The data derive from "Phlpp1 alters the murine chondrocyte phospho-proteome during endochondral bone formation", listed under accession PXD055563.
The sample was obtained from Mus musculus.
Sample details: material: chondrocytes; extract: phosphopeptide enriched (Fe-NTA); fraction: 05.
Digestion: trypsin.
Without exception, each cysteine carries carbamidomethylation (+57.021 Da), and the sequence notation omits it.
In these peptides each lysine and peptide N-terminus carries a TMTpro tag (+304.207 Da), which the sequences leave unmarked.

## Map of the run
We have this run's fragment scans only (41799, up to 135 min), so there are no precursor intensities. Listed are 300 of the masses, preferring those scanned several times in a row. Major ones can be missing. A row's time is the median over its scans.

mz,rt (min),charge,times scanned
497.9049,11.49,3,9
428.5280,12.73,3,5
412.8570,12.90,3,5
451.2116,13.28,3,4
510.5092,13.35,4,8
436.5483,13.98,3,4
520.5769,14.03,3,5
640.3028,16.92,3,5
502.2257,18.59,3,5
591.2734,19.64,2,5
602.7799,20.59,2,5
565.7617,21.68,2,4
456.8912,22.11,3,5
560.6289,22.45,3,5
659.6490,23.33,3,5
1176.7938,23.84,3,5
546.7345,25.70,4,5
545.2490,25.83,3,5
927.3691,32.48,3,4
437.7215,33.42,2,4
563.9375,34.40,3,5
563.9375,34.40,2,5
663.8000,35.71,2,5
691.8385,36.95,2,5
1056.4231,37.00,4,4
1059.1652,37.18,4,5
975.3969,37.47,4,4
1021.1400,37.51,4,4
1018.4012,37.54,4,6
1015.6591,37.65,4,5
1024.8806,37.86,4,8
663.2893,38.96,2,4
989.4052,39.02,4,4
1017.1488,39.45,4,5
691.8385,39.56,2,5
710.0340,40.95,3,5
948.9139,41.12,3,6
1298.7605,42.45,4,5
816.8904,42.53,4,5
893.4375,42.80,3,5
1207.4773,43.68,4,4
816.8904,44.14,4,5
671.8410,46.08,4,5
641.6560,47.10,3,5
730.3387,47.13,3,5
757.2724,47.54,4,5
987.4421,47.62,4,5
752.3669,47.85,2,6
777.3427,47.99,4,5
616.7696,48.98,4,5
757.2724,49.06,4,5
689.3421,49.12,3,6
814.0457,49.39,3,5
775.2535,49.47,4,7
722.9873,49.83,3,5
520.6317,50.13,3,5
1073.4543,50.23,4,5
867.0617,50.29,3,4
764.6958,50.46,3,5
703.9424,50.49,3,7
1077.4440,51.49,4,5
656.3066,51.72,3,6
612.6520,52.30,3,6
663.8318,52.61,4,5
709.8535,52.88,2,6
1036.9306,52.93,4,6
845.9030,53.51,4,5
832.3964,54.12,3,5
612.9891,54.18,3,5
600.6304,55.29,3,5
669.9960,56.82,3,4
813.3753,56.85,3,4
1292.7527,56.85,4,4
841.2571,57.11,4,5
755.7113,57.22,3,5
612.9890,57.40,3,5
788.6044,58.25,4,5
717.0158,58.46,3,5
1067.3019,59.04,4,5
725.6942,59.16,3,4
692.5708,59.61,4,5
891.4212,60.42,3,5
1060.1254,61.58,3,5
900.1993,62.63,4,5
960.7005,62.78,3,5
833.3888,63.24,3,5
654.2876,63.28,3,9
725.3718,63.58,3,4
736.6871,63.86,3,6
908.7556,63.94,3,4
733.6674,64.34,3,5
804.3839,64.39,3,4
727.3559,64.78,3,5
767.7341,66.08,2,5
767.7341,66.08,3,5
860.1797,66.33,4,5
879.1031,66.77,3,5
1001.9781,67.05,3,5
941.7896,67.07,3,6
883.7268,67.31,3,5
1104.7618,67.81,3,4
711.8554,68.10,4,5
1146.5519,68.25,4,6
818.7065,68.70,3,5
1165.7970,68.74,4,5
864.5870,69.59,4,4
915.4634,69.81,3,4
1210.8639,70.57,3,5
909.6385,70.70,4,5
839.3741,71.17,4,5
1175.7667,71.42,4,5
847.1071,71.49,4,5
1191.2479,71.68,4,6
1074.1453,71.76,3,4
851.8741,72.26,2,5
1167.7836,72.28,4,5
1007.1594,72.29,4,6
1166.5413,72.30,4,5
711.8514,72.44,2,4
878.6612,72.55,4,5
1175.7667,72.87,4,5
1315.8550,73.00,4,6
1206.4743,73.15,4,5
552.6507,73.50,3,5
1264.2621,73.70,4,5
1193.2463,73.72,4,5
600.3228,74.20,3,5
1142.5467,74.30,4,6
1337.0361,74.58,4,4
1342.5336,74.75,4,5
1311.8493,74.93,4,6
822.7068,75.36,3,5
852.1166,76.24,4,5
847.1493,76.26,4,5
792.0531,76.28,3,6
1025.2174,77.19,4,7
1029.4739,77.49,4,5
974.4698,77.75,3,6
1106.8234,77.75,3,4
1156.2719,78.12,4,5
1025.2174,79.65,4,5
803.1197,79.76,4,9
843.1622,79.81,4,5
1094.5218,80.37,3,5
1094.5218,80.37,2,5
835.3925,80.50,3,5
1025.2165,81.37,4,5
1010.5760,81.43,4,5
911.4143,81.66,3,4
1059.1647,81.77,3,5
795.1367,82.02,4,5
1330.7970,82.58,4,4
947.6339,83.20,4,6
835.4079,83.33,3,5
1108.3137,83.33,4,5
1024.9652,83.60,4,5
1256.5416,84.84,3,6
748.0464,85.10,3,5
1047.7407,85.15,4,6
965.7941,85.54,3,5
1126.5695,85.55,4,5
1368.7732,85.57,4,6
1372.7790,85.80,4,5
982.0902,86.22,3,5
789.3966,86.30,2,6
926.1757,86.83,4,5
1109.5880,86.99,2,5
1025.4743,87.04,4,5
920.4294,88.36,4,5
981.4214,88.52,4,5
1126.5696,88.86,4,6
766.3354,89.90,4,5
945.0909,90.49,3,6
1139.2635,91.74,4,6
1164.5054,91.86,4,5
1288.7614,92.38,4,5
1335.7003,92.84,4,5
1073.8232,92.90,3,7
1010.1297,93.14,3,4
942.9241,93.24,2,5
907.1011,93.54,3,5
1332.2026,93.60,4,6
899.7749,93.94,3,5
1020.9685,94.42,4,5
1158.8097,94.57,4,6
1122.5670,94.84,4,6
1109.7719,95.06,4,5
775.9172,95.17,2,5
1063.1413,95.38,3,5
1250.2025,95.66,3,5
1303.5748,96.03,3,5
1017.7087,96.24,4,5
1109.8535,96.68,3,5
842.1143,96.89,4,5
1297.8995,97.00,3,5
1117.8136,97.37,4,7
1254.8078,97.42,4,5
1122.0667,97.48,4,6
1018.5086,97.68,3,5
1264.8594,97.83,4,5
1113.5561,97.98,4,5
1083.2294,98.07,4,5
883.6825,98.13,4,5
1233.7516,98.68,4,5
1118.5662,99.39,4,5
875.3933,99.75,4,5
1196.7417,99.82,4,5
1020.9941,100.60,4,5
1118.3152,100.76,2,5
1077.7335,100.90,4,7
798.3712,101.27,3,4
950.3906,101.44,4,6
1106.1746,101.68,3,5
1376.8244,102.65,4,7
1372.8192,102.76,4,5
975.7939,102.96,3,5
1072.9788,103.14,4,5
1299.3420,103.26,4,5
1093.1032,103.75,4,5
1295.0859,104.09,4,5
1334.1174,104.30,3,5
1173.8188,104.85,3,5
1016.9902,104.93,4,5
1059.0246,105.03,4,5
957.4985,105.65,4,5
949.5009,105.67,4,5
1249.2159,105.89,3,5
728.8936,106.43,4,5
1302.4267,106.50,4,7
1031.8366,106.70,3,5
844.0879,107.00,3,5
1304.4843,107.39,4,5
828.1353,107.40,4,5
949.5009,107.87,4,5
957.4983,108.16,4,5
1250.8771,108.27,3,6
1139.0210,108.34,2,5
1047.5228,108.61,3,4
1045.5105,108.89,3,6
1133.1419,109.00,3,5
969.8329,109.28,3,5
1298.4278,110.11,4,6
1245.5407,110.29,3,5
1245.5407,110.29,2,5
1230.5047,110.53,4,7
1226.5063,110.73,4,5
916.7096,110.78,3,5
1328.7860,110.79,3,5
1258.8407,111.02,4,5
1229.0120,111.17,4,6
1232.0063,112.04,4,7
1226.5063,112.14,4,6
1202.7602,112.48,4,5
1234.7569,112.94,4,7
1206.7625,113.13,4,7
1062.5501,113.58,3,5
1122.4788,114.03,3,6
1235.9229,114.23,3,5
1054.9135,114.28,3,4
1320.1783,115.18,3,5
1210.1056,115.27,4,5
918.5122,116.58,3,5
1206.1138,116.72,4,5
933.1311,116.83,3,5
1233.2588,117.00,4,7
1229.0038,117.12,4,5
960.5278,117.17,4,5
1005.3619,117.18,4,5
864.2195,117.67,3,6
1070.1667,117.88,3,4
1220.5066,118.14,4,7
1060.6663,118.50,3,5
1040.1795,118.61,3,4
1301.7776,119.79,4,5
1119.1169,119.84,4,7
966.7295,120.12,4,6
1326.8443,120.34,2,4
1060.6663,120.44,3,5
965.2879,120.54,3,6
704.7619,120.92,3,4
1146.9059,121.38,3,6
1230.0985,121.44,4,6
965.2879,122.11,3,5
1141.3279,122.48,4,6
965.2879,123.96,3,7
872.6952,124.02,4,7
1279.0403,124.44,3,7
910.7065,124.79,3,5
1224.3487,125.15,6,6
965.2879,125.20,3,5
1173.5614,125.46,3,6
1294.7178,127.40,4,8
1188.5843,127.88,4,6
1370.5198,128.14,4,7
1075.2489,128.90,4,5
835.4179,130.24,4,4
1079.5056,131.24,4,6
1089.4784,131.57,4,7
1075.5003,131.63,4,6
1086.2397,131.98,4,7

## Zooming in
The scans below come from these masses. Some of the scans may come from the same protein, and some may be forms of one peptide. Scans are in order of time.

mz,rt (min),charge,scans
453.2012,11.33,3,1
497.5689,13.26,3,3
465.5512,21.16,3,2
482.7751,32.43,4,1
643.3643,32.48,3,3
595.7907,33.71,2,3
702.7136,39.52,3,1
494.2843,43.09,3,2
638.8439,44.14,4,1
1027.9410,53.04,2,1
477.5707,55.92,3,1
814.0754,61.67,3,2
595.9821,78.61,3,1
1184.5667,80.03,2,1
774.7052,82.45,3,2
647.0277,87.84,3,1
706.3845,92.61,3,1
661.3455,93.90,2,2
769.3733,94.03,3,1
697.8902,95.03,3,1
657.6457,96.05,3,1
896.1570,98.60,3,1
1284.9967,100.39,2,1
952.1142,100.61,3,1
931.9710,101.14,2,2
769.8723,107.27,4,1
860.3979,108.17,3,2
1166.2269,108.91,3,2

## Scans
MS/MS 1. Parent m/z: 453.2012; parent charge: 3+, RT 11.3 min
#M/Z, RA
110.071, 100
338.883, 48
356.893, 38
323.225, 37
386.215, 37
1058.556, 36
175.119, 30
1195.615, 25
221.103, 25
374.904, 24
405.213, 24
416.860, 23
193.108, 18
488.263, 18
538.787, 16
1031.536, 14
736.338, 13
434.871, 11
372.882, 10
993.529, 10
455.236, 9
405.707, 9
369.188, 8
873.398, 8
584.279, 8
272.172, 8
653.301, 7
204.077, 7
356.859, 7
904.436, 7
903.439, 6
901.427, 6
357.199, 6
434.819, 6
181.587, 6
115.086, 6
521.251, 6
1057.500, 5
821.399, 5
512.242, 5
Match: HM(+15.99)SES(+79.97)PNR (very likely, 90%)
Ions assigned: imm(H) (110.071), y3+ (386.215), y1+ (175.119), y4-H3PO4+ (455.236), y3-NH3+ (369.188), y5-H3PO4+ (584.279)

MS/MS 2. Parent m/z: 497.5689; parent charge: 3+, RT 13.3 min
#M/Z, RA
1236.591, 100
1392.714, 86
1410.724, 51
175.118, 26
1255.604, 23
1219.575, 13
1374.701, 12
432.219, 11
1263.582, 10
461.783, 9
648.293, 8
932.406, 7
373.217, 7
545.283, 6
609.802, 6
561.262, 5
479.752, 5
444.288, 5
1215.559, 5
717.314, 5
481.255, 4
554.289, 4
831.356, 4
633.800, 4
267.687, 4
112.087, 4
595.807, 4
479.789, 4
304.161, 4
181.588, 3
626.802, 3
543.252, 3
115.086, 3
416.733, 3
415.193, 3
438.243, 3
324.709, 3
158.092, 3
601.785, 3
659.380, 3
Match: RTNS(+79.97)SEQER (near certain, 98%)
Ions assigned: y1+ (175.118), y3+ (432.219), y5+ (648.293), y8-H3PO4+ (932.406), b4-H3PO4++ (373.217), b7-H3PO4++ (545.283), b8-H3PO4++ (609.802), y4+ (561.262), y6-H3PO4+ (717.314), b6-H3PO4++ (481.255), y7-H3PO4+ (831.356), imm(R-NH3) (112.087), y2+ (304.161), y4-H2O+ (543.252), b5-H3PO4++ (416.733), y3-NH3+ (415.193), y1-NH3+ (158.092), b3-NH3+ (659.380)

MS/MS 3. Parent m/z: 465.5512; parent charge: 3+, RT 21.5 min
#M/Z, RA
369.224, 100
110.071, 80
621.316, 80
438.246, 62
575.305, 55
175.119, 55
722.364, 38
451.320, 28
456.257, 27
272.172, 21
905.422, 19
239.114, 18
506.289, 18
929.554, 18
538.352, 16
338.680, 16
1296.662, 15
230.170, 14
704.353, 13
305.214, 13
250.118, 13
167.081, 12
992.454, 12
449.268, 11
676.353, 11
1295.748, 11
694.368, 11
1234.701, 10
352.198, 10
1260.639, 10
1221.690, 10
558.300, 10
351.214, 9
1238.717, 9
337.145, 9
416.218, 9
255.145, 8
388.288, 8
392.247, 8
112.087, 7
Match: SGGDTHS(+79.97)PPR (near certain, 99%)
Ions assigned: y3+ (369.224), imm(H) (110.071), b4+ (621.316), y4-H3PO4+ (438.246), y5-H3PO4+ (575.305), y1+ (175.119), b5+ (722.364), y2+ (272.172), y9-H3PO4+ (905.422), int. TH (239.114), b3+ (506.289), y6-H3PO4++ (338.680), b5-H2O+ (704.353), whole tag (305.214), b2+ (449.268), y6-H3PO4+ (676.353), a5+ (694.368), y3-NH3+ (352.198), y3-H2O+ (351.214), y5++ (337.145), y2-NH3+ (255.145), b1+ (392.247), imm(R-NH3) (112.087)

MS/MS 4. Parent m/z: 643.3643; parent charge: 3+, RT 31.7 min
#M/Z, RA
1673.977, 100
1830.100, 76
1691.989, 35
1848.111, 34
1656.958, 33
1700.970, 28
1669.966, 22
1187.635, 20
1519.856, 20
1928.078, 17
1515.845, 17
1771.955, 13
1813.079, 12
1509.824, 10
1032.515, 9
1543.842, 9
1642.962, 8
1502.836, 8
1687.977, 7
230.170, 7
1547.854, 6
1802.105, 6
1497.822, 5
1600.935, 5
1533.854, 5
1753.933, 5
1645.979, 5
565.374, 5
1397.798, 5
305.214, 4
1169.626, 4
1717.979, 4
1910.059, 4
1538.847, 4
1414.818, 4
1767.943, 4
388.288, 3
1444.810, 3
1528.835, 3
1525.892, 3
Match: SRSKENS(+79.97)K (toss-up, 40%); alternatively SRS(+79.97)KENSK (long shot, 10%); alternatively S(+79.97)RSKENSK (long shot, 10%)
Same sequence; the site is what is uncertain.
Ions assigned (top candidate): prec+ (1928.078), whole tag (305.214)

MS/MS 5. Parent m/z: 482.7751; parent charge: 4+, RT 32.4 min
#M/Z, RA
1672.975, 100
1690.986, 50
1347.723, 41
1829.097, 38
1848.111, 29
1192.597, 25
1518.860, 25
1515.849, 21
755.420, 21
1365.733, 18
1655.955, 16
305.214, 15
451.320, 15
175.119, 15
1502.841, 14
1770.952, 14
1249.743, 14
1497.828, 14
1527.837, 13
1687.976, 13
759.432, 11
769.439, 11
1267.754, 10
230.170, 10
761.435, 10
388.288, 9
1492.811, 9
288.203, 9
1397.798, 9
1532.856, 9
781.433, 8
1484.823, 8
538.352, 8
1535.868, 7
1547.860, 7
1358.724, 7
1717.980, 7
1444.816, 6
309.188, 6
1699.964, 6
Match: S(+79.97)RSKENSK (toss-up, 50%); alternatively SRS(+79.97)KENSK (toss-up, 40%)
Same sequence; the site is what is uncertain.
Ions assigned (top candidate): whole tag (305.214), y1+ (451.320), y4+ (781.433), y2+ (538.352), b3-H3PO4++ (309.188)

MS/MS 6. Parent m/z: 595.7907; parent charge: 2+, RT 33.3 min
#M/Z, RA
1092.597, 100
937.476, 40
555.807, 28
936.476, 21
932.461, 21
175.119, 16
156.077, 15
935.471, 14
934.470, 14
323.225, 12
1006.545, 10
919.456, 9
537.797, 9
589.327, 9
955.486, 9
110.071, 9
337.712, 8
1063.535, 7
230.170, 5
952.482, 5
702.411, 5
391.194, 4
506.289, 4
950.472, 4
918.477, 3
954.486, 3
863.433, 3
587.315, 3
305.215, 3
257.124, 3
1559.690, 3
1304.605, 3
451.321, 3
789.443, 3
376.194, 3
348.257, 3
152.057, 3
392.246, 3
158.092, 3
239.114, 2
Match: SNT(+79.97)LSER (very likely, 90%)
Ions assigned: y1+ (175.119), b3-H3PO4+ (589.327), b4-H3PO4+ (702.411), y3+ (391.194), b2+ (506.289), b6-H3PO4+ (918.477), y5-H3PO4+ (587.315), whole tag (305.215), b5-H3PO4+ (789.443), b1+ (392.246), y1-NH3+ (158.092)

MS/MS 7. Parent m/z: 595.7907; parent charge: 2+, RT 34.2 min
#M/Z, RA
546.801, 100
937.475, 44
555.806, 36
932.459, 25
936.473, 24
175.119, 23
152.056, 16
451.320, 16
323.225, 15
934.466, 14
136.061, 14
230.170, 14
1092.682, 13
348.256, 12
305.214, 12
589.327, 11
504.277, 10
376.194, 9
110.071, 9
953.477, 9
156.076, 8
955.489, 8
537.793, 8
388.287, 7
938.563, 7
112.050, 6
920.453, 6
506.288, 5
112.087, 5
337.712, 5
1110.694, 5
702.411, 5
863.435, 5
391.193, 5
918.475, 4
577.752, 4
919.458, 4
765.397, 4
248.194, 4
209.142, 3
Same precursor as scan 6. Recurring here: that scan's b2+, y1+ and y3+.
Match: SNT(+79.97)LSER (likely, 75%); alternatively SNT(+79.97)ISER (long shot, 15%); alternatively S(+79.97)NTLSER (long shot, 10%)
Ions assigned (top candidate): prec-H3PO4++ (546.801), y1+ (175.119), whole tag (305.214), b3-H3PO4+ (589.327), y4+ (504.277), b2+ (506.288), imm(R-NH3) (112.087), b4-H3PO4+ (702.411), y3+ (391.193), b6-H3PO4+ (918.475)

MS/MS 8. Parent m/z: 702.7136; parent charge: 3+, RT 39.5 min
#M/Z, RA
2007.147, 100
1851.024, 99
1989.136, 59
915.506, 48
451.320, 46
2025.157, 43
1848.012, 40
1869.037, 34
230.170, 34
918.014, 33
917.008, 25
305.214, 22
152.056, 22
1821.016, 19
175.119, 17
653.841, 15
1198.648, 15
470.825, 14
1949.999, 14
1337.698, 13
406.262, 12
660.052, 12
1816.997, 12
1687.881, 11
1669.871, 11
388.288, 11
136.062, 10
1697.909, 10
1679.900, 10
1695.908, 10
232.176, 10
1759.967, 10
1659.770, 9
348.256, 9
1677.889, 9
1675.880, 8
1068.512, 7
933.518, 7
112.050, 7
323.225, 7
Match: TGS(+79.97)TSSSSSGKK (long shot, 25%); alternatively TGSTS(+79.97)SSSSGKK (long shot, 15%); alternatively TGST(+79.97)SSSSSGKK (long shot, 15%); alternatively TGSTSSSSS(+79.97)GKK (long shot, 10%)
Same sequence; the site is what is uncertain.
Ions assigned (top candidate): y1+ (451.320), whole tag (305.214), y3++ (470.825), b1+ (406.262), b9-H3PO4+ (1068.512)

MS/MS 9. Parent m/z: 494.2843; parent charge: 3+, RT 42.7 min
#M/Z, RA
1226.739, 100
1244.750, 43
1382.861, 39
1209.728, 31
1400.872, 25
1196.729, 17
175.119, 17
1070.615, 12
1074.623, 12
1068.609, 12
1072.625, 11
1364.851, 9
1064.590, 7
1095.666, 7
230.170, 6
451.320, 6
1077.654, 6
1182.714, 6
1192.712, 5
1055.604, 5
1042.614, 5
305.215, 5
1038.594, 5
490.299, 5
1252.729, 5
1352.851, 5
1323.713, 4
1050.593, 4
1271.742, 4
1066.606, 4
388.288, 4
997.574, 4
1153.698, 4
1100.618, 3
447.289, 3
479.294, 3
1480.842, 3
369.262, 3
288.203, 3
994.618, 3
Match: KSS(+79.97)TTLR (toss-up, 60%); alternatively KS(+79.97)STTLR (long shot, 25%)
Same sequence; the site is what is uncertain.
Ions assigned (top candidate): y1+ (175.119), b5-H3PO4+ (1095.666), whole tag (305.215), y4+ (490.299), b3-H3PO4++ (447.289), prec+ (1480.842), b1++ (369.262), y2+ (288.203), b4-H3PO4+ (994.618)

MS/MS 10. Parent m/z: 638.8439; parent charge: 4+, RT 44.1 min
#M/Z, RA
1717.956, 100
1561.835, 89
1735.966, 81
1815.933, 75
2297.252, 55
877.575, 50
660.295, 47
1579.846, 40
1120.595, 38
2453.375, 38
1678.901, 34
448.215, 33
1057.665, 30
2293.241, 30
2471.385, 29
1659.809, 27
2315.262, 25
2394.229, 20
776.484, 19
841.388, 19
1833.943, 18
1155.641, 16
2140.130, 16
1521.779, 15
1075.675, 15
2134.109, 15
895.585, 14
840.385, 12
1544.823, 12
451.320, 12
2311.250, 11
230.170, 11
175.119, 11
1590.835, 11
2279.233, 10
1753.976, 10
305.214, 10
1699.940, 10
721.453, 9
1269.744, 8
Match: NQEDEKTRS(+79.97)PVEK (likely, 80%); alternatively NQEDEKT(+79.97)RSPVEK (long shot, 10%)
Same sequence; the site is what is uncertain.
Ions assigned (top candidate): b9-H3PO4+ (1678.901), y4+ (776.484), y12+ (2134.109), y1+ (451.320), whole tag (305.214)

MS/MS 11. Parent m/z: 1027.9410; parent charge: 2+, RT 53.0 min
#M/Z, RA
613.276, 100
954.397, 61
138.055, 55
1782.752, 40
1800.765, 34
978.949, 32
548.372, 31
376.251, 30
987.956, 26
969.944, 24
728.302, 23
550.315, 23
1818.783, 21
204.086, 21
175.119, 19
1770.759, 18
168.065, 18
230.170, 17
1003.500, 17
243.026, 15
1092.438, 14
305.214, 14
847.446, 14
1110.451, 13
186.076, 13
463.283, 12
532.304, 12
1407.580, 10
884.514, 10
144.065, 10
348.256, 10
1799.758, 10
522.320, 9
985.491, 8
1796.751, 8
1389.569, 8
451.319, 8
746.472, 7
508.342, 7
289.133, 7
Match: ASSPAESS(+79.97)PEDSGYMR (very likely, 90%); alternatively ASSPAES(+79.97)SPEDSGYMR (long shot, 10%)
Same sequence; the site is what is uncertain.
Ions assigned (top candidate): y5+ (613.276), y8+ (954.397), prec-H3PO4++ (978.949), b1+ (376.251), y6+ (728.302), b3+ (550.315), y1+ (175.119), b8-H3PO4+ (1003.500), whole tag (305.214), b6+ (847.446), y10-H3PO4+ (1110.451), b2+ (463.283), b3-H2O+ (532.304), y13-H3PO4+ (1407.580), a1+ (348.256), a3+ (522.320), y2-NH3+ (289.133)

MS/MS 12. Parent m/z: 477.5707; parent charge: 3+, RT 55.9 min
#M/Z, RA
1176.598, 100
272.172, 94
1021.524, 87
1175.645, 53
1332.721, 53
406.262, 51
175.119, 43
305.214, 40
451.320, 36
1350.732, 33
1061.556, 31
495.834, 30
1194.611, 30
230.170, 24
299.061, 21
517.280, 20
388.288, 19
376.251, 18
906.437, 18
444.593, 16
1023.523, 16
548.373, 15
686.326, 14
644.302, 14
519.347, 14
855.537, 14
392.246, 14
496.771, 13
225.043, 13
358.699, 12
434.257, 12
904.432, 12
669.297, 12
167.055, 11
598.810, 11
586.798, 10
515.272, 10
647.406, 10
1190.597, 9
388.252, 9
Match: unknown

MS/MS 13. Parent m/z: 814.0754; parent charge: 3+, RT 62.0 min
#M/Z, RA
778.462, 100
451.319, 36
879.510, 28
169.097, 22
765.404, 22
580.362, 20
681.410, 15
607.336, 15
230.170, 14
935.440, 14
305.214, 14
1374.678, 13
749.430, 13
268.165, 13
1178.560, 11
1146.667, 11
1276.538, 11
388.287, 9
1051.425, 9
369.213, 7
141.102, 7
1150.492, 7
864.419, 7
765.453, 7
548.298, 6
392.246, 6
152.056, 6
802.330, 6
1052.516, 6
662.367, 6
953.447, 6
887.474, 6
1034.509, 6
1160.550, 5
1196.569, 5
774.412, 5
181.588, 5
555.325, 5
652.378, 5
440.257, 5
Match: SSS(+79.97)SSSSGVGSPAVTPTEK (toss-up, 40%); alternatively SS(+79.97)SSSSSGVGSPAVTPTEK (long shot, 30%); alternatively SSSS(+79.97)SSSGVGSPAVTPTEK (long shot, 10%); alternatively SSSSS(+79.97)SSGVGSPAVTPTEK (long shot, 10%)
Same sequence; the site is what is uncertain.
Ions assigned (top candidate): y4+ (778.462), y1+ (451.319), y5+ (879.510), int. PA (169.097), y2+ (580.362), y3+ (681.410), whole tag (305.214), int. PAV (268.165), y8+ (1146.667), b11-H2O+ (1276.538), b8+ (1051.425), int. PAVT (369.213), int. PA-CO (141.102), b9+ (1150.492), b3-H3PO4+ (548.298), b1+ (392.246), b5-H2O+ (802.330), b9-H3PO4+ (1052.516), b8-H3PO4+ (953.447), b11-H3PO4+ (1196.569), y5++ (440.257)

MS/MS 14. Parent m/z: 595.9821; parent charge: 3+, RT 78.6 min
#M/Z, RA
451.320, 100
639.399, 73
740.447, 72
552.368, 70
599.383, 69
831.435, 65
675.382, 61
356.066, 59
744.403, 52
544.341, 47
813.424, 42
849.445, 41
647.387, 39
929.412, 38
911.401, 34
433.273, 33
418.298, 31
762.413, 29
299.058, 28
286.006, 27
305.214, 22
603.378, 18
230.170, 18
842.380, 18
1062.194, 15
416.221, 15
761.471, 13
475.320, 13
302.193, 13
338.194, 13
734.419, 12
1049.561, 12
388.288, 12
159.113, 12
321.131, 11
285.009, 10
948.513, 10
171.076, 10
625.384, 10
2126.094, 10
Match: IGS(+79.97)MSSVTSTK (near certain, 99%)
Ions assigned: y1+ (451.320), y3+ (639.399), y4+ (740.447), y2+ (552.368), b4-H3PO4+ (675.382), int. GS(+79.97)M (356.066), b3-H3PO4+ (544.341), b6-H3PO4+ (849.445), b6-H2O+ (929.412), b1+ (418.298), b5-H3PO4+ (762.413), whole tag (305.214), b5-H2O+ (842.380), b2+ (475.320), b8-H3PO4+ (1049.561), b7-H3PO4+ (948.513)

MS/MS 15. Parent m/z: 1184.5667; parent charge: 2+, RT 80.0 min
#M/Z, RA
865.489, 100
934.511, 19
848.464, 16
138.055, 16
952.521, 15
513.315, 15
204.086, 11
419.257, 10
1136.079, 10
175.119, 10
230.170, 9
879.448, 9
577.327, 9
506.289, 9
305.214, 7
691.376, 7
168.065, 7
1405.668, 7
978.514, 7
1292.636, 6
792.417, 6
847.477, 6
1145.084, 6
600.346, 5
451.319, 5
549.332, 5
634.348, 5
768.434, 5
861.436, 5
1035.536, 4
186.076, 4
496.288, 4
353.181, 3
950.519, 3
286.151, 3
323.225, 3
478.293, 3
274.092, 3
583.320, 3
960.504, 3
Match: NSAGGTSVGWDS(+79.97)PPASPLQR (near certain, 99%)
Ions assigned: y8+ (865.489), y9-H3PO4+ (934.511), y8-NH3+ (848.464), y4+ (513.315), b1+ (419.257), y1+ (175.119), b7+ (879.448), b3+ (577.327), b2+ (506.289), whole tag (305.214), b12-H3PO4+ (1405.668), b8+ (978.514), y12-H3PO4+ (1292.636), b6+ (792.417), y8-H2O+ (847.477), y5+ (600.346), a3+ (549.332), b4+ (634.348), y7+ (768.434), b7-H2O+ (861.436), b9+ (1035.536), y4-NH3+ (496.288), int. PPAS (353.181), a8+ (950.519), y2-NH3+ (286.151), a2+ (478.293), y5-NH3+ (583.320), b8-H2O+ (960.504)

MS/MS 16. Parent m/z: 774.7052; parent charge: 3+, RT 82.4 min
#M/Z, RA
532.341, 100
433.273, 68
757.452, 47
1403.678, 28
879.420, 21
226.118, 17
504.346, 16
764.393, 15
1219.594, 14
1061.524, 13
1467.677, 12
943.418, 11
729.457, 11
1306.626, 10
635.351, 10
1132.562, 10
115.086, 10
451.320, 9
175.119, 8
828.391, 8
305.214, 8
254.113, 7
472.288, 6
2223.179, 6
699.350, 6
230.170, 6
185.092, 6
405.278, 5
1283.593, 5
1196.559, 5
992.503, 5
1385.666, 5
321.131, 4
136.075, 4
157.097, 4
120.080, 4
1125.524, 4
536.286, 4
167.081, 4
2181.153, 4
Match: QVPQPSSAS(+79.97)LDEYTLM(+15.99)R (very likely, 90%); alternatively QVPQPSS(+79.97)ASLDEYTLM(+15.99)R (long shot, 5%)
Same sequence; the site is what is uncertain.
Ions assigned (top candidate): b2+ (532.341), b1+ (433.273), b4+ (757.452), y7-CH4SO+ (879.420), int. PQ (226.118), a2+ (504.346), y6-CH4SO+ (764.393), y13-H3PO4+ (1467.677), y7+ (943.418), a4+ (729.457), y5-CH4SO+ (635.351), y1+ (175.119), y6+ (828.391), whole tag (305.214), y4-CH4SO+ (472.288), y5+ (699.350), int. PS (185.092), a1+ (405.278), y11-H3PO4+ (1283.593), y10-H3PO4+ (1196.559), y8-CH4SO+ (992.503), imm(Y) (136.075), int. PS-CO (157.097), y9-H3PO4+ (1125.524), y4+ (536.286), int. PS-H2O (167.081)

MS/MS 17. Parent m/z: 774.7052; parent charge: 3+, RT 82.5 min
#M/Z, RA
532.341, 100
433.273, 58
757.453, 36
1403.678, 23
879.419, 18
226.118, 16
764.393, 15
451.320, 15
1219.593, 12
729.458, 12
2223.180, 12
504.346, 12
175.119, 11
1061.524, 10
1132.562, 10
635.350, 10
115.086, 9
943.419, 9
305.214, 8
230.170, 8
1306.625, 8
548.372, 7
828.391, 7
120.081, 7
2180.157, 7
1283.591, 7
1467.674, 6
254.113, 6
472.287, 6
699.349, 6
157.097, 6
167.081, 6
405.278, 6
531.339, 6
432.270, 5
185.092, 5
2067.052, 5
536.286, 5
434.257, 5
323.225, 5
Match: QVPQPSSAS(+79.97)LDEYTLM(+15.99)R (toss-up, 50%); alternatively QVPQPSS(+79.97)ASLDEYTLM(+15.99)R (long shot, 35%); alternatively QVPQPS(+79.97)SASLDEYTLM(+15.99)R (long shot, 10%)
Same sequence; the site is what is uncertain.
Ions assigned (top candidate): b2+ (532.341), b1+ (433.273), b4+ (757.453), y7-CH4SO+ (879.419), int. PQ (226.118), y6-CH4SO+ (764.393), a4+ (729.458), a2+ (504.346), y1+ (175.119), y5-CH4SO+ (635.350), y7+ (943.419), whole tag (305.214), y6+ (828.391), y11-H3PO4+ (1283.591), y13-H3PO4+ (1467.674), y4-CH4SO+ (472.287), y5+ (699.349), int. PS-CO (157.097), int. PS-H2O (167.081), a1+ (405.278), int. PS (185.092), y4+ (536.286)

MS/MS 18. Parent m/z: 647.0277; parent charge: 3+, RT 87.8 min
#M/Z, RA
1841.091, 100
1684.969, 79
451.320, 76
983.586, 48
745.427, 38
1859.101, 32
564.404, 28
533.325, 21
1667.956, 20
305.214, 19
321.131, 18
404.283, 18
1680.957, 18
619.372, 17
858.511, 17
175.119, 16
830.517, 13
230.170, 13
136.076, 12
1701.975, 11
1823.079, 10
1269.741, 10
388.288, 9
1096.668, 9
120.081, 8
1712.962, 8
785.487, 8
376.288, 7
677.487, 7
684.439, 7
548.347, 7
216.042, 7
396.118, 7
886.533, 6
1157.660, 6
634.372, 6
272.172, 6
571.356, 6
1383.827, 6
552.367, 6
Match: RSQS(+79.97)LPTTLLSPVR (very likely, 95%)
Ions assigned: y9+ (983.586), b4-H3PO4+ (745.427), whole tag (305.214), b5-H3PO4+ (858.511), y1+ (175.119), y10+ (1096.668), y7+ (785.487), y6+ (684.439), b2+ (548.347), y8+ (886.533), b8-H3PO4+ (1157.660), y5+ (571.356), b10-H3PO4+ (1383.827)

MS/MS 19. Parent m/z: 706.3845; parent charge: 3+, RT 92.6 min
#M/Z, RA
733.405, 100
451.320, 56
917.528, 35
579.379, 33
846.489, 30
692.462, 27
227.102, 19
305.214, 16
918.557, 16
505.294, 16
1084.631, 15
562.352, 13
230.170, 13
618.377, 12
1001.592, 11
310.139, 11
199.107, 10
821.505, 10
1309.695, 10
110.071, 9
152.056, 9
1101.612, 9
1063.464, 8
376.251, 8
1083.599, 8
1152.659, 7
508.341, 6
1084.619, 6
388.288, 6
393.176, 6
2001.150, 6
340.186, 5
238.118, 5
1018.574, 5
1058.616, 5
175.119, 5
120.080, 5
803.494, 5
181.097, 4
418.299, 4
Match: AELDIATT(+79.97)PELQK (near certain, 99%)
Ions assigned: b4+ (733.405), y1+ (451.320), b6+ (917.528), y2+ (579.379), b5+ (846.489), y3+ (692.462), int. PE (227.102), whole tag (305.214), y5+ (918.557), b2+ (505.294), y2-NH3+ (562.352), b3+ (618.377), y6-H3PO4+ (1001.592), int. PE-CO (199.107), y4+ (821.505), b8-H3PO4+ (1101.612), b1+ (376.251), int. PEL (340.186), b7+ (1018.574), y4-H2O+ (803.494)

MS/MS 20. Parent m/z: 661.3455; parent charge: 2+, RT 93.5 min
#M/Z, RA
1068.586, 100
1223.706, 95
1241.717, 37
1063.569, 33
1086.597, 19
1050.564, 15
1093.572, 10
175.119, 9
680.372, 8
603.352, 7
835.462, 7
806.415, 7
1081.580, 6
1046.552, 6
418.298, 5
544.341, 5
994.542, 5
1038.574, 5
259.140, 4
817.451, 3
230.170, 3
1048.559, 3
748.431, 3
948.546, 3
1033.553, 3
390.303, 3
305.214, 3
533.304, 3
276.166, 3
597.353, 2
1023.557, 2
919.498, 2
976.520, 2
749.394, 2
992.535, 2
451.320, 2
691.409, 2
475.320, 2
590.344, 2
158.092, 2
Match: LGS(+79.97)FGSITR (near certain, 99%)
Ions assigned: y1+ (175.119), y6+ (680.372), b6-H3PO4+ (835.462), y8-H3PO4+ (806.415), b1+ (418.298), b3-H3PO4+ (544.341), y2-NH3+ (259.140), b5-H3PO4+ (748.431), b7-H3PO4+ (948.546), a1+ (390.303), whole tag (305.214), y5+ (533.304), y2+ (276.166), y7-H3PO4+ (749.394), b4-H3PO4+ (691.409), b2+ (475.320), y1-NH3+ (158.092)

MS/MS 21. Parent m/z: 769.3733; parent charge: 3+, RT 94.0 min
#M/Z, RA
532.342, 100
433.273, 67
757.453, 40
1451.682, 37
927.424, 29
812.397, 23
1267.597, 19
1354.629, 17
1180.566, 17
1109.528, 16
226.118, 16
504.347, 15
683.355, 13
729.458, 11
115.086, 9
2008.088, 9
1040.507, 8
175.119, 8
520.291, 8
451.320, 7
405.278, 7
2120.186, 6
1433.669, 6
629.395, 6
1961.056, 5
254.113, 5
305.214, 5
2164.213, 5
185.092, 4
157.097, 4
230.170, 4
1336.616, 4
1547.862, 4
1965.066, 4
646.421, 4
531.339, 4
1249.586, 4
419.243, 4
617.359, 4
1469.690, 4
Compared with scan 16, this peptide measures about 16.00 Da lighter. Recurring here: that scan's b1+, b2+, b4+ and y1+. Moved by the same mass: that scan's y4+ to 520.291, y5+ to 683.355, y6+ to 812.397, y7+ to 927.424.
Match: QVPQPSSAS(+79.97)LDEYTLMR (very likely, 95%)
Ions assigned: b2+ (532.342), b1+ (433.273), b4+ (757.453), y13-H3PO4+ (1451.682), y7+ (927.424), y6+ (812.397), y11-H3PO4+ (1267.597), y12-H3PO4+ (1354.629), y10-H3PO4+ (1180.566), y9-H3PO4+ (1109.528), int. PQ (226.118), a2+ (504.347), y5+ (683.355), a4+ (729.458), y8+ (1040.507), y1+ (175.119), y4+ (520.291), a1+ (405.278), b3+ (629.395), whole tag (305.214), int. PS (185.092), int. PS-CO (157.097), b9-NH3+ (1249.586), y3+ (419.243)

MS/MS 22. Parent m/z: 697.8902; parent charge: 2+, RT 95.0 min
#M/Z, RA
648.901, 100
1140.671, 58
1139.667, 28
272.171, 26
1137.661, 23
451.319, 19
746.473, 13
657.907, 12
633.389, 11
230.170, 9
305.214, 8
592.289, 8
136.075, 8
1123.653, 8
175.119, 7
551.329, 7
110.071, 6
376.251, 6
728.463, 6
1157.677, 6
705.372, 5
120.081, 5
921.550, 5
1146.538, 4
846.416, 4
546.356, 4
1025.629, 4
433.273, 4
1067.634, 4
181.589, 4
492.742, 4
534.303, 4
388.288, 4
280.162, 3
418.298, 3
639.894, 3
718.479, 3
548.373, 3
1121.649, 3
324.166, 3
Match: AGLSLPLS(+79.97)PR (near certain, 99%)
Ions assigned: prec-H3PO4++ (648.901), y2+ (272.171), b5+ (746.473), b4+ (633.389), whole tag (305.214), y1+ (175.119), y5-H3PO4+ (551.329), b1+ (376.251), b5-H2O+ (728.463), y9-H3PO4+ (921.550), b3+ (546.356), b8-H3PO4+ (1025.629), b2+ (433.273), a5+ (718.479)

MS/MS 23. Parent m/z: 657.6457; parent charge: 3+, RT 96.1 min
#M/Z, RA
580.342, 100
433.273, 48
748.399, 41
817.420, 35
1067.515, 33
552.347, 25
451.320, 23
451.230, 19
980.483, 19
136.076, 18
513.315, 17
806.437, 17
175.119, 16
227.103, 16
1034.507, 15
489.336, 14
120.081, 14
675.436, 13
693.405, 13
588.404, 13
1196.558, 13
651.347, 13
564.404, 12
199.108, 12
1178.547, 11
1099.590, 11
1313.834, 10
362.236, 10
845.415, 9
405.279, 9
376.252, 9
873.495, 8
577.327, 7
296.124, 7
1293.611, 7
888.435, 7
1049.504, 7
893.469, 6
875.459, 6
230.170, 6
Match: GAFPESYS(+79.97)PTVFER (near certain, 99%)
Ions assigned: b3+ (580.342), b2+ (433.273), y6+ (748.399), y7-H3PO4+ (817.420), y9-H3PO4+ (1067.515), a3+ (552.347), y3+ (451.230), y8-H3PO4+ (980.483), imm(Y) (136.076), b5+ (806.437), y1+ (175.119), int. PE (227.103), imm(F) (120.081), y10-H3PO4+ (1196.558), y5+ (651.347), int. PT (199.108), b1+ (362.236), a2+ (405.279), y11-H3PO4+ (1293.611), b6+ (893.469), b6-H2O+ (875.459)

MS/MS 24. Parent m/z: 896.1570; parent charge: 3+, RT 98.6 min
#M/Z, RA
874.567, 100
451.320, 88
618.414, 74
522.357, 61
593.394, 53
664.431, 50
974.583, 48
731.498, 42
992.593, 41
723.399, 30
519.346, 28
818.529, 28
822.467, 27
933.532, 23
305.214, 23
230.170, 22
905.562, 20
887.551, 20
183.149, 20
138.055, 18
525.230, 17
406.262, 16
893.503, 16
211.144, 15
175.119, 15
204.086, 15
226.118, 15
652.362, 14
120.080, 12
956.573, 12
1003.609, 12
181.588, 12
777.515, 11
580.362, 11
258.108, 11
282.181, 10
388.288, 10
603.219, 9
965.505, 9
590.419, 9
Match: TLVLSSSPTS(+79.97)PTQEPLAAAK (likely, 80%); alternatively TLVLSSSPT(+79.97)SPTQEPLAAAK (long shot, 5%); alternatively TLVLSSSPTSPT(+79.97)QEPLAAAK (long shot, 5%)
Same sequence; the site is what is uncertain.
Ions assigned (top candidate): y6+ (874.567), y1+ (451.320), b3+ (618.414), y2+ (522.357), y3+ (593.394), y4+ (664.431), b7-H2O+ (974.583), b4+ (731.498), b7+ (992.593), b2+ (519.346), b5+ (818.529), whole tag (305.214), b6+ (905.562), b6-H2O+ (887.551), int. PL-CO (183.149), b1+ (406.262), int. PL (211.144), y7+ (1003.609), y5+ (777.515), int. QE (258.108), int. PLA (282.181), a3+ (590.419)

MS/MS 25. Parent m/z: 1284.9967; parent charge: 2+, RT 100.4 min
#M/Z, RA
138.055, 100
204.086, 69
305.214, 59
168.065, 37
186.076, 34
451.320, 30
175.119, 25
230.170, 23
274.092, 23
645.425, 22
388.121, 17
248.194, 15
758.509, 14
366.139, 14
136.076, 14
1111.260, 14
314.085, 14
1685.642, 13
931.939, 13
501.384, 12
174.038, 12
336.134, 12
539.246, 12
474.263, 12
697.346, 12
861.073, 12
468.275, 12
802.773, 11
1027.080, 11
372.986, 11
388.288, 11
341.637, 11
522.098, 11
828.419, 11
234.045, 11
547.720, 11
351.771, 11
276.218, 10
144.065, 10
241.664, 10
Match: unassigned

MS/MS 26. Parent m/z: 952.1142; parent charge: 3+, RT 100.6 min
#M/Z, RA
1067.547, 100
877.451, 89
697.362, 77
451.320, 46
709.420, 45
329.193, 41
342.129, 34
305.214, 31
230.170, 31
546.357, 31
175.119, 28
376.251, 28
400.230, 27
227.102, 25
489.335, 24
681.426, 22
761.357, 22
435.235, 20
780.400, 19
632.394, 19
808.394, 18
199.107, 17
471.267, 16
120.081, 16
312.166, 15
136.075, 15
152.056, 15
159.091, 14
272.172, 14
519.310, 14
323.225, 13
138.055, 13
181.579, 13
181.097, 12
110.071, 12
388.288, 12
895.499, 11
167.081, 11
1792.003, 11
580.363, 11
Match: ALGYWGDPEDTQELPT(+79.97)PEAAPGR (near certain, 99%)
Ions assigned: b7+ (1067.547), y9-H3PO4+ (877.451), y7+ (697.362), b4+ (709.420), y3+ (329.193), int. DPE (342.129), whole tag (305.214), b3+ (546.357), y1+ (175.119), b1+ (376.251), y4+ (400.230), int. PE (227.102), b2+ (489.335), a4+ (681.426), y8-H3PO4+ (780.400), int. PE-CO (199.107), y5+ (471.267), y3-NH3+ (312.166), imm(Y) (136.075), imm(W) (159.091), b5+ (895.499)

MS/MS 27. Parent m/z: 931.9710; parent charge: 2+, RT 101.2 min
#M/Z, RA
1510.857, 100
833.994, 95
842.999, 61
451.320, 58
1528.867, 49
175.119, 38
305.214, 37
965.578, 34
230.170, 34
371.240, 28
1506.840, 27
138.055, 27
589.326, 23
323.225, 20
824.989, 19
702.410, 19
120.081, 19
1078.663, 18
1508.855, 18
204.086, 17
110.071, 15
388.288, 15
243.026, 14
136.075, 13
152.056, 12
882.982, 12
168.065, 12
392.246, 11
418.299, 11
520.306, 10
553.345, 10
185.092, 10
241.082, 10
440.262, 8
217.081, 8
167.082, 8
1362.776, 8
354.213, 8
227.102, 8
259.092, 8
Match: SQS(+79.97)LPTTLLS(+79.97)PVR (near certain, 98%)
Ions assigned: y1+ (175.119), whole tag (305.214), y9-H3PO4+ (965.578), y3+ (371.240), b3-H3PO4+ (589.326), b4-H3PO4+ (702.410), y10-H3PO4+ (1078.663), prec-H3PO4++ (882.982), b1+ (392.246), b2+ (520.306), y5-H3PO4+ (553.345), y4-H3PO4+ (440.262), y3-NH3+ (354.213)

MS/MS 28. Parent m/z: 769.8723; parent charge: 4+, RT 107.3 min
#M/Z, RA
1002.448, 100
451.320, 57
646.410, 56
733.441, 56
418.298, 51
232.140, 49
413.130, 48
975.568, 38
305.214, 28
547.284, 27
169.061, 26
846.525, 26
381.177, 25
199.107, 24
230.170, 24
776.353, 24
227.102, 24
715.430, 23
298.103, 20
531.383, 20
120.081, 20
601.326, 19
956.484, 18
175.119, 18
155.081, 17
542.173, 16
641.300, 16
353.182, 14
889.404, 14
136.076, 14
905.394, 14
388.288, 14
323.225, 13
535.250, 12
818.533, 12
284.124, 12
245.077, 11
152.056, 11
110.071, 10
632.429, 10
Match: LLDSLEPPGEPGPSTS(+79.97)IPENDTVDGR (toss-up, 40%); alternatively LLDSLEPPGEPGPS(+79.97)TSIPENDTVDGR (long shot, 30%); alternatively LLDSLEPPGEPGPST(+79.97)SIPENDTVDGR (long shot, 15%)
Same sequence; the site is what is uncertain.
Ions assigned (top candidate): y9+ (1002.448), b3+ (646.410), b4+ (733.441), b1+ (418.298), y2+ (232.140), b6+ (975.568), whole tag (305.214), y5+ (547.284), b5+ (846.525), int. EPPG (381.177), int. EP-CO (199.107), y7+ (776.353), int. EP (227.102), b4-H2O+ (715.430), b2+ (531.383), y1+ (175.119), int. PG (155.081), y8+ (905.394), int. PPGEPG (535.250), a5+ (818.533), int. PGE (284.124)

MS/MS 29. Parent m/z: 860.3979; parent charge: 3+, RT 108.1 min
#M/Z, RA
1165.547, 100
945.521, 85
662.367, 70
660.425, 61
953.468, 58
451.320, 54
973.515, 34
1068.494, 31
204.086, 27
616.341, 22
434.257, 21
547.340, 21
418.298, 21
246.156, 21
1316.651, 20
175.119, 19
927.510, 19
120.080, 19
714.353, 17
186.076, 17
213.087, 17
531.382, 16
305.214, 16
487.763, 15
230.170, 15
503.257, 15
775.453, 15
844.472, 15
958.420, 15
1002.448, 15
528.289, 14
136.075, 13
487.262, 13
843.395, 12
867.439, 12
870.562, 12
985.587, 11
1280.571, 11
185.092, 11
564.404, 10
Match: ELDLS(+79.97)ELDDPDSSYLQEAR (near certain, 99%)
Ions assigned: y10+ (1165.547), b3+ (662.367), y8+ (953.468), b6-H3PO4+ (973.515), y9+ (1068.494), y5+ (616.341), b1+ (434.257), b2+ (547.340), y2+ (246.156), b9-H3PO4+ (1316.651), y1+ (175.119), int. DP (213.087), whole tag (305.214), y4+ (503.257), b4+ (775.453), b5-H3PO4+ (844.472), imm(Y) (136.075), y11+ (1280.571), int. DP-CO (185.092)

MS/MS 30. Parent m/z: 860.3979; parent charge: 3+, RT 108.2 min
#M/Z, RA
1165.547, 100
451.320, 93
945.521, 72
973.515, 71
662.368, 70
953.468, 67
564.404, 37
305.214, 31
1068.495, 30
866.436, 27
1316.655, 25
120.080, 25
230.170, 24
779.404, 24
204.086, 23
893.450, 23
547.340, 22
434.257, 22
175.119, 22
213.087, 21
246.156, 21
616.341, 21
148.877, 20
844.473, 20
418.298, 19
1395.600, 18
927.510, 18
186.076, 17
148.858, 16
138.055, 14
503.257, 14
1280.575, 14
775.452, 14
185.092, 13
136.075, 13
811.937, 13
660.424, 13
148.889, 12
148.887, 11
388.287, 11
Same precursor as scan 29 and at about the same time. Recurring here: scan 29's y1+, y2+, y4+, y5+, y8+, y9+, y10+ and y11+.
Match: ELDLS(+79.97)ELDDPDSSYLQEAR (near certain, 99%)
Ions assigned: y10+ (1165.547), b6-H3PO4+ (973.515), b3+ (662.368), y8+ (953.468), whole tag (305.214), y9+ (1068.495), y7+ (866.436), b9-H3PO4+ (1316.655), y6+ (779.404), b2+ (547.340), b1+ (434.257), y1+ (175.119), int. DP (213.087), y2+ (246.156), y5+ (616.341), b5-H3PO4+ (844.473), y12+ (1395.600), y4+ (503.257), y11+ (1280.575), b4+ (775.452), int. DP-CO (185.092), imm(Y) (136.075)

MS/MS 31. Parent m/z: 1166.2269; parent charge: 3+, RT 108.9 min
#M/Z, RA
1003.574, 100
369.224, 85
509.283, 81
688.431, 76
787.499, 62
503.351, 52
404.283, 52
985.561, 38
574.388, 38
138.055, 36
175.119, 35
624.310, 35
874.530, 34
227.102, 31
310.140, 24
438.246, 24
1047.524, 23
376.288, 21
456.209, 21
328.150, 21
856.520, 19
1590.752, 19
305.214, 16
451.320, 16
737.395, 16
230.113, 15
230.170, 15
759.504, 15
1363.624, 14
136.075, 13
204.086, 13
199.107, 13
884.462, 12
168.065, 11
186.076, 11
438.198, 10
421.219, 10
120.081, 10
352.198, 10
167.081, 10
Match: VVANVSEPETQYSVLNSNDYFIDAS(+79.97)PPR picked at isotope +1 (near certain, 99%)
Ions assigned: b7+ (1003.574), y3+ (369.224), y5-H3PO4+ (509.283), b4+ (688.431), b5+ (787.499), b2+ (503.351), b1+ (404.283), b7-H2O+ (985.561), b3+ (574.388), y1+ (175.119), y6-H3PO4+ (624.310), b6+ (874.530), int. EP (227.102), int. PET-H2O (310.140), y4-H3PO4+ (438.246), y9-H3PO4+ (1047.524), a1+ (376.288), int. PETQ (456.209), int. PET (328.150), b6-H2O+ (856.520), y14-H3PO4+ (1590.752), whole tag (305.214), y7-H3PO4+ (737.395), int. TQ (230.113), a5+ (759.504), y12-H3PO4+ (1363.624), imm(Y) (136.075), int. EP-CO (199.107), y8-H3PO4+ (884.462), imm(F) (120.081), y3-NH3+ (352.198)

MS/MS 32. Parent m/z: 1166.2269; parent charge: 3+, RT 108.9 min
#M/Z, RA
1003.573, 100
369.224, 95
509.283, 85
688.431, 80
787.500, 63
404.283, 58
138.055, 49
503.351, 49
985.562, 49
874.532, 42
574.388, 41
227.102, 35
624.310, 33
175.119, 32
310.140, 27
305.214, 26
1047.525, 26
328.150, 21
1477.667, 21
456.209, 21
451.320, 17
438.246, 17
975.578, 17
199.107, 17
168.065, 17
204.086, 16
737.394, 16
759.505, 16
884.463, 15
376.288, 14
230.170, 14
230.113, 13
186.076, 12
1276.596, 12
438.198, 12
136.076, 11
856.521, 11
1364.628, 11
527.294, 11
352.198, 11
Match: VVANVSEPETQYSVLNSNDYFIDAS(+79.97)PPR picked at isotope +1 (near certain, 99%)
Ions assigned: b7+ (1003.573), y3+ (369.224), y5-H3PO4+ (509.283), b4+ (688.431), b5+ (787.500), b1+ (404.283), b2+ (503.351), b7-H2O+ (985.562), b6+ (874.532), b3+ (574.388), int. EP (227.102), y6-H3PO4+ (624.310), y1+ (175.119), int. PET-H2O (310.140), whole tag (305.214), y9-H3PO4+ (1047.525), int. PET (328.150), y13-H3PO4+ (1477.667), int. PETQ (456.209), y4-H3PO4+ (438.246), a7+ (975.578), int. EP-CO (199.107), y7-H3PO4+ (737.394), a5+ (759.505), y8-H3PO4+ (884.463), a1+ (376.288), int. TQ (230.113), y11-H3PO4+ (1276.596), imm(Y) (136.076), b6-H2O+ (856.521), y3-NH3+ (352.198)

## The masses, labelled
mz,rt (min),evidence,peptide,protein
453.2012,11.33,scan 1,HM(+15.99)SES(+79.97)PNR,Ppig
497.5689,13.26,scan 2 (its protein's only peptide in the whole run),RTNS(+79.97)SEQER,Wdr37 (rests on one peptide)
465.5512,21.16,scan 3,SGGDTHS(+79.97)PPR,Srgap3
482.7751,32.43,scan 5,S(+79.97)RSKENSK (site uncertain),Ppig
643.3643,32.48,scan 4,SRSKENS(+79.97)K (only a guess),"Ppig, if the peptide is right"
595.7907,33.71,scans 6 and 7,SNT(+79.97)LSER,Synrg (or a close relative)
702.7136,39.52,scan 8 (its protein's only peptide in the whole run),TGS(+79.97)TSSSSSGKK (only a guess),"Eml1, if the peptide is right (rests on one peptide)"
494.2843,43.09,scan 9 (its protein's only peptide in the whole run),KSS(+79.97)TTLR (site uncertain),Prkd2 (rests on one peptide)
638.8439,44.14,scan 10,NQEDEKTRS(+79.97)PVEK (site uncertain),Ppig
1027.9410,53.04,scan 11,ASSPAESS(+79.97)PEDSGYMR (site uncertain),Irs2
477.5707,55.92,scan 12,unlabelled,-
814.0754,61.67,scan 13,SSS(+79.97)SSSSGVGSPAVTPTEK (site uncertain),Srgap3
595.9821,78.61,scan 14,IGS(+79.97)MSSVTSTK,Itprid2
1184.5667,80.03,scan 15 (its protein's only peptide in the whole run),NSAGGTSVGWDS(+79.97)PPASPLQR,Snta1 (rests on one peptide)
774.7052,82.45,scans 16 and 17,QVPQPSSAS(+79.97)LDEYTLM(+15.99)R (site uncertain),Irs2
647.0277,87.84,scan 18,RSQS(+79.97)LPTTLLSPVR,Itprid2
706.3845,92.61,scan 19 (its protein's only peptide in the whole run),AELDIATT(+79.97)PELQK,Kdm3a (rests on one peptide)
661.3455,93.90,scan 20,LGS(+79.97)FGSITR,Flnc
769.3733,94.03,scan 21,QVPQPSSAS(+79.97)LDEYTLMR,Irs2
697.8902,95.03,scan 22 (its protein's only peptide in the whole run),AGLSLPLS(+79.97)PR,Pth1r (rests on one peptide)
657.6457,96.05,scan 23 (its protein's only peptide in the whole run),GAFPESYS(+79.97)PTVFER,Rhod (rests on one peptide)
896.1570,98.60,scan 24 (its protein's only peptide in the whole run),TLVLSSSPTS(+79.97)PTQEPLAAAK (site uncertain),Rab3ip (rests on one peptide)
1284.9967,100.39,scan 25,unlabelled,-
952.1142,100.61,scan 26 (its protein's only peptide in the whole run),ALGYWGDPEDTQELPT(+79.97)PEAAPGR,Rnf149 (rests on one peptide)
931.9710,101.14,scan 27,SQS(+79.97)LPTTLLS(+79.97)PVR,Itprid2
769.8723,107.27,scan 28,LLDSLEPPGEPGPSTS(+79.97)IPENDTVDGR (site uncertain),Tfg
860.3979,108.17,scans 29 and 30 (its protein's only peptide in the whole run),ELDLS(+79.97)ELDDPDSSYLQEAR,Daxx (rests on one peptide)
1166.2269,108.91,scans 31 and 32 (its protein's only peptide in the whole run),VVANVSEPETQYSVLNSNDYFIDAS(+79.97)PPR picked at isotope +1,Knop1 (rests on one peptide)

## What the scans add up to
- Scans 1, 5 and 10: 3 peptides of Peptidyl-prolyl cis-trans isomerase G (Ppig, A2AR02). These scans cover residues 409-416, 513-520 and 706-718 of its 752 residues. Scan 4 may belong here too.
- Scans 3 and 13: 2 peptides of SLIT-ROBO Rho GTPase-activating protein 3 (Srgap3, Q812A2). These scans cover residues 868-877 and 1068-1086 of its 1099 residues.
- Scans 11, 16, 17 and 21: 2 peptides of Insulin receptor substrate 2 (Irs2, P81122). These scans cover residues 582-598 and 721-736 of its 1321 residues.
- Scans 14, 18 and 27: 3 peptides of Protein ITPRID2 (Itprid2, Q922B9). These scans cover residues 266-276 and 735-748 of its 1252 residues.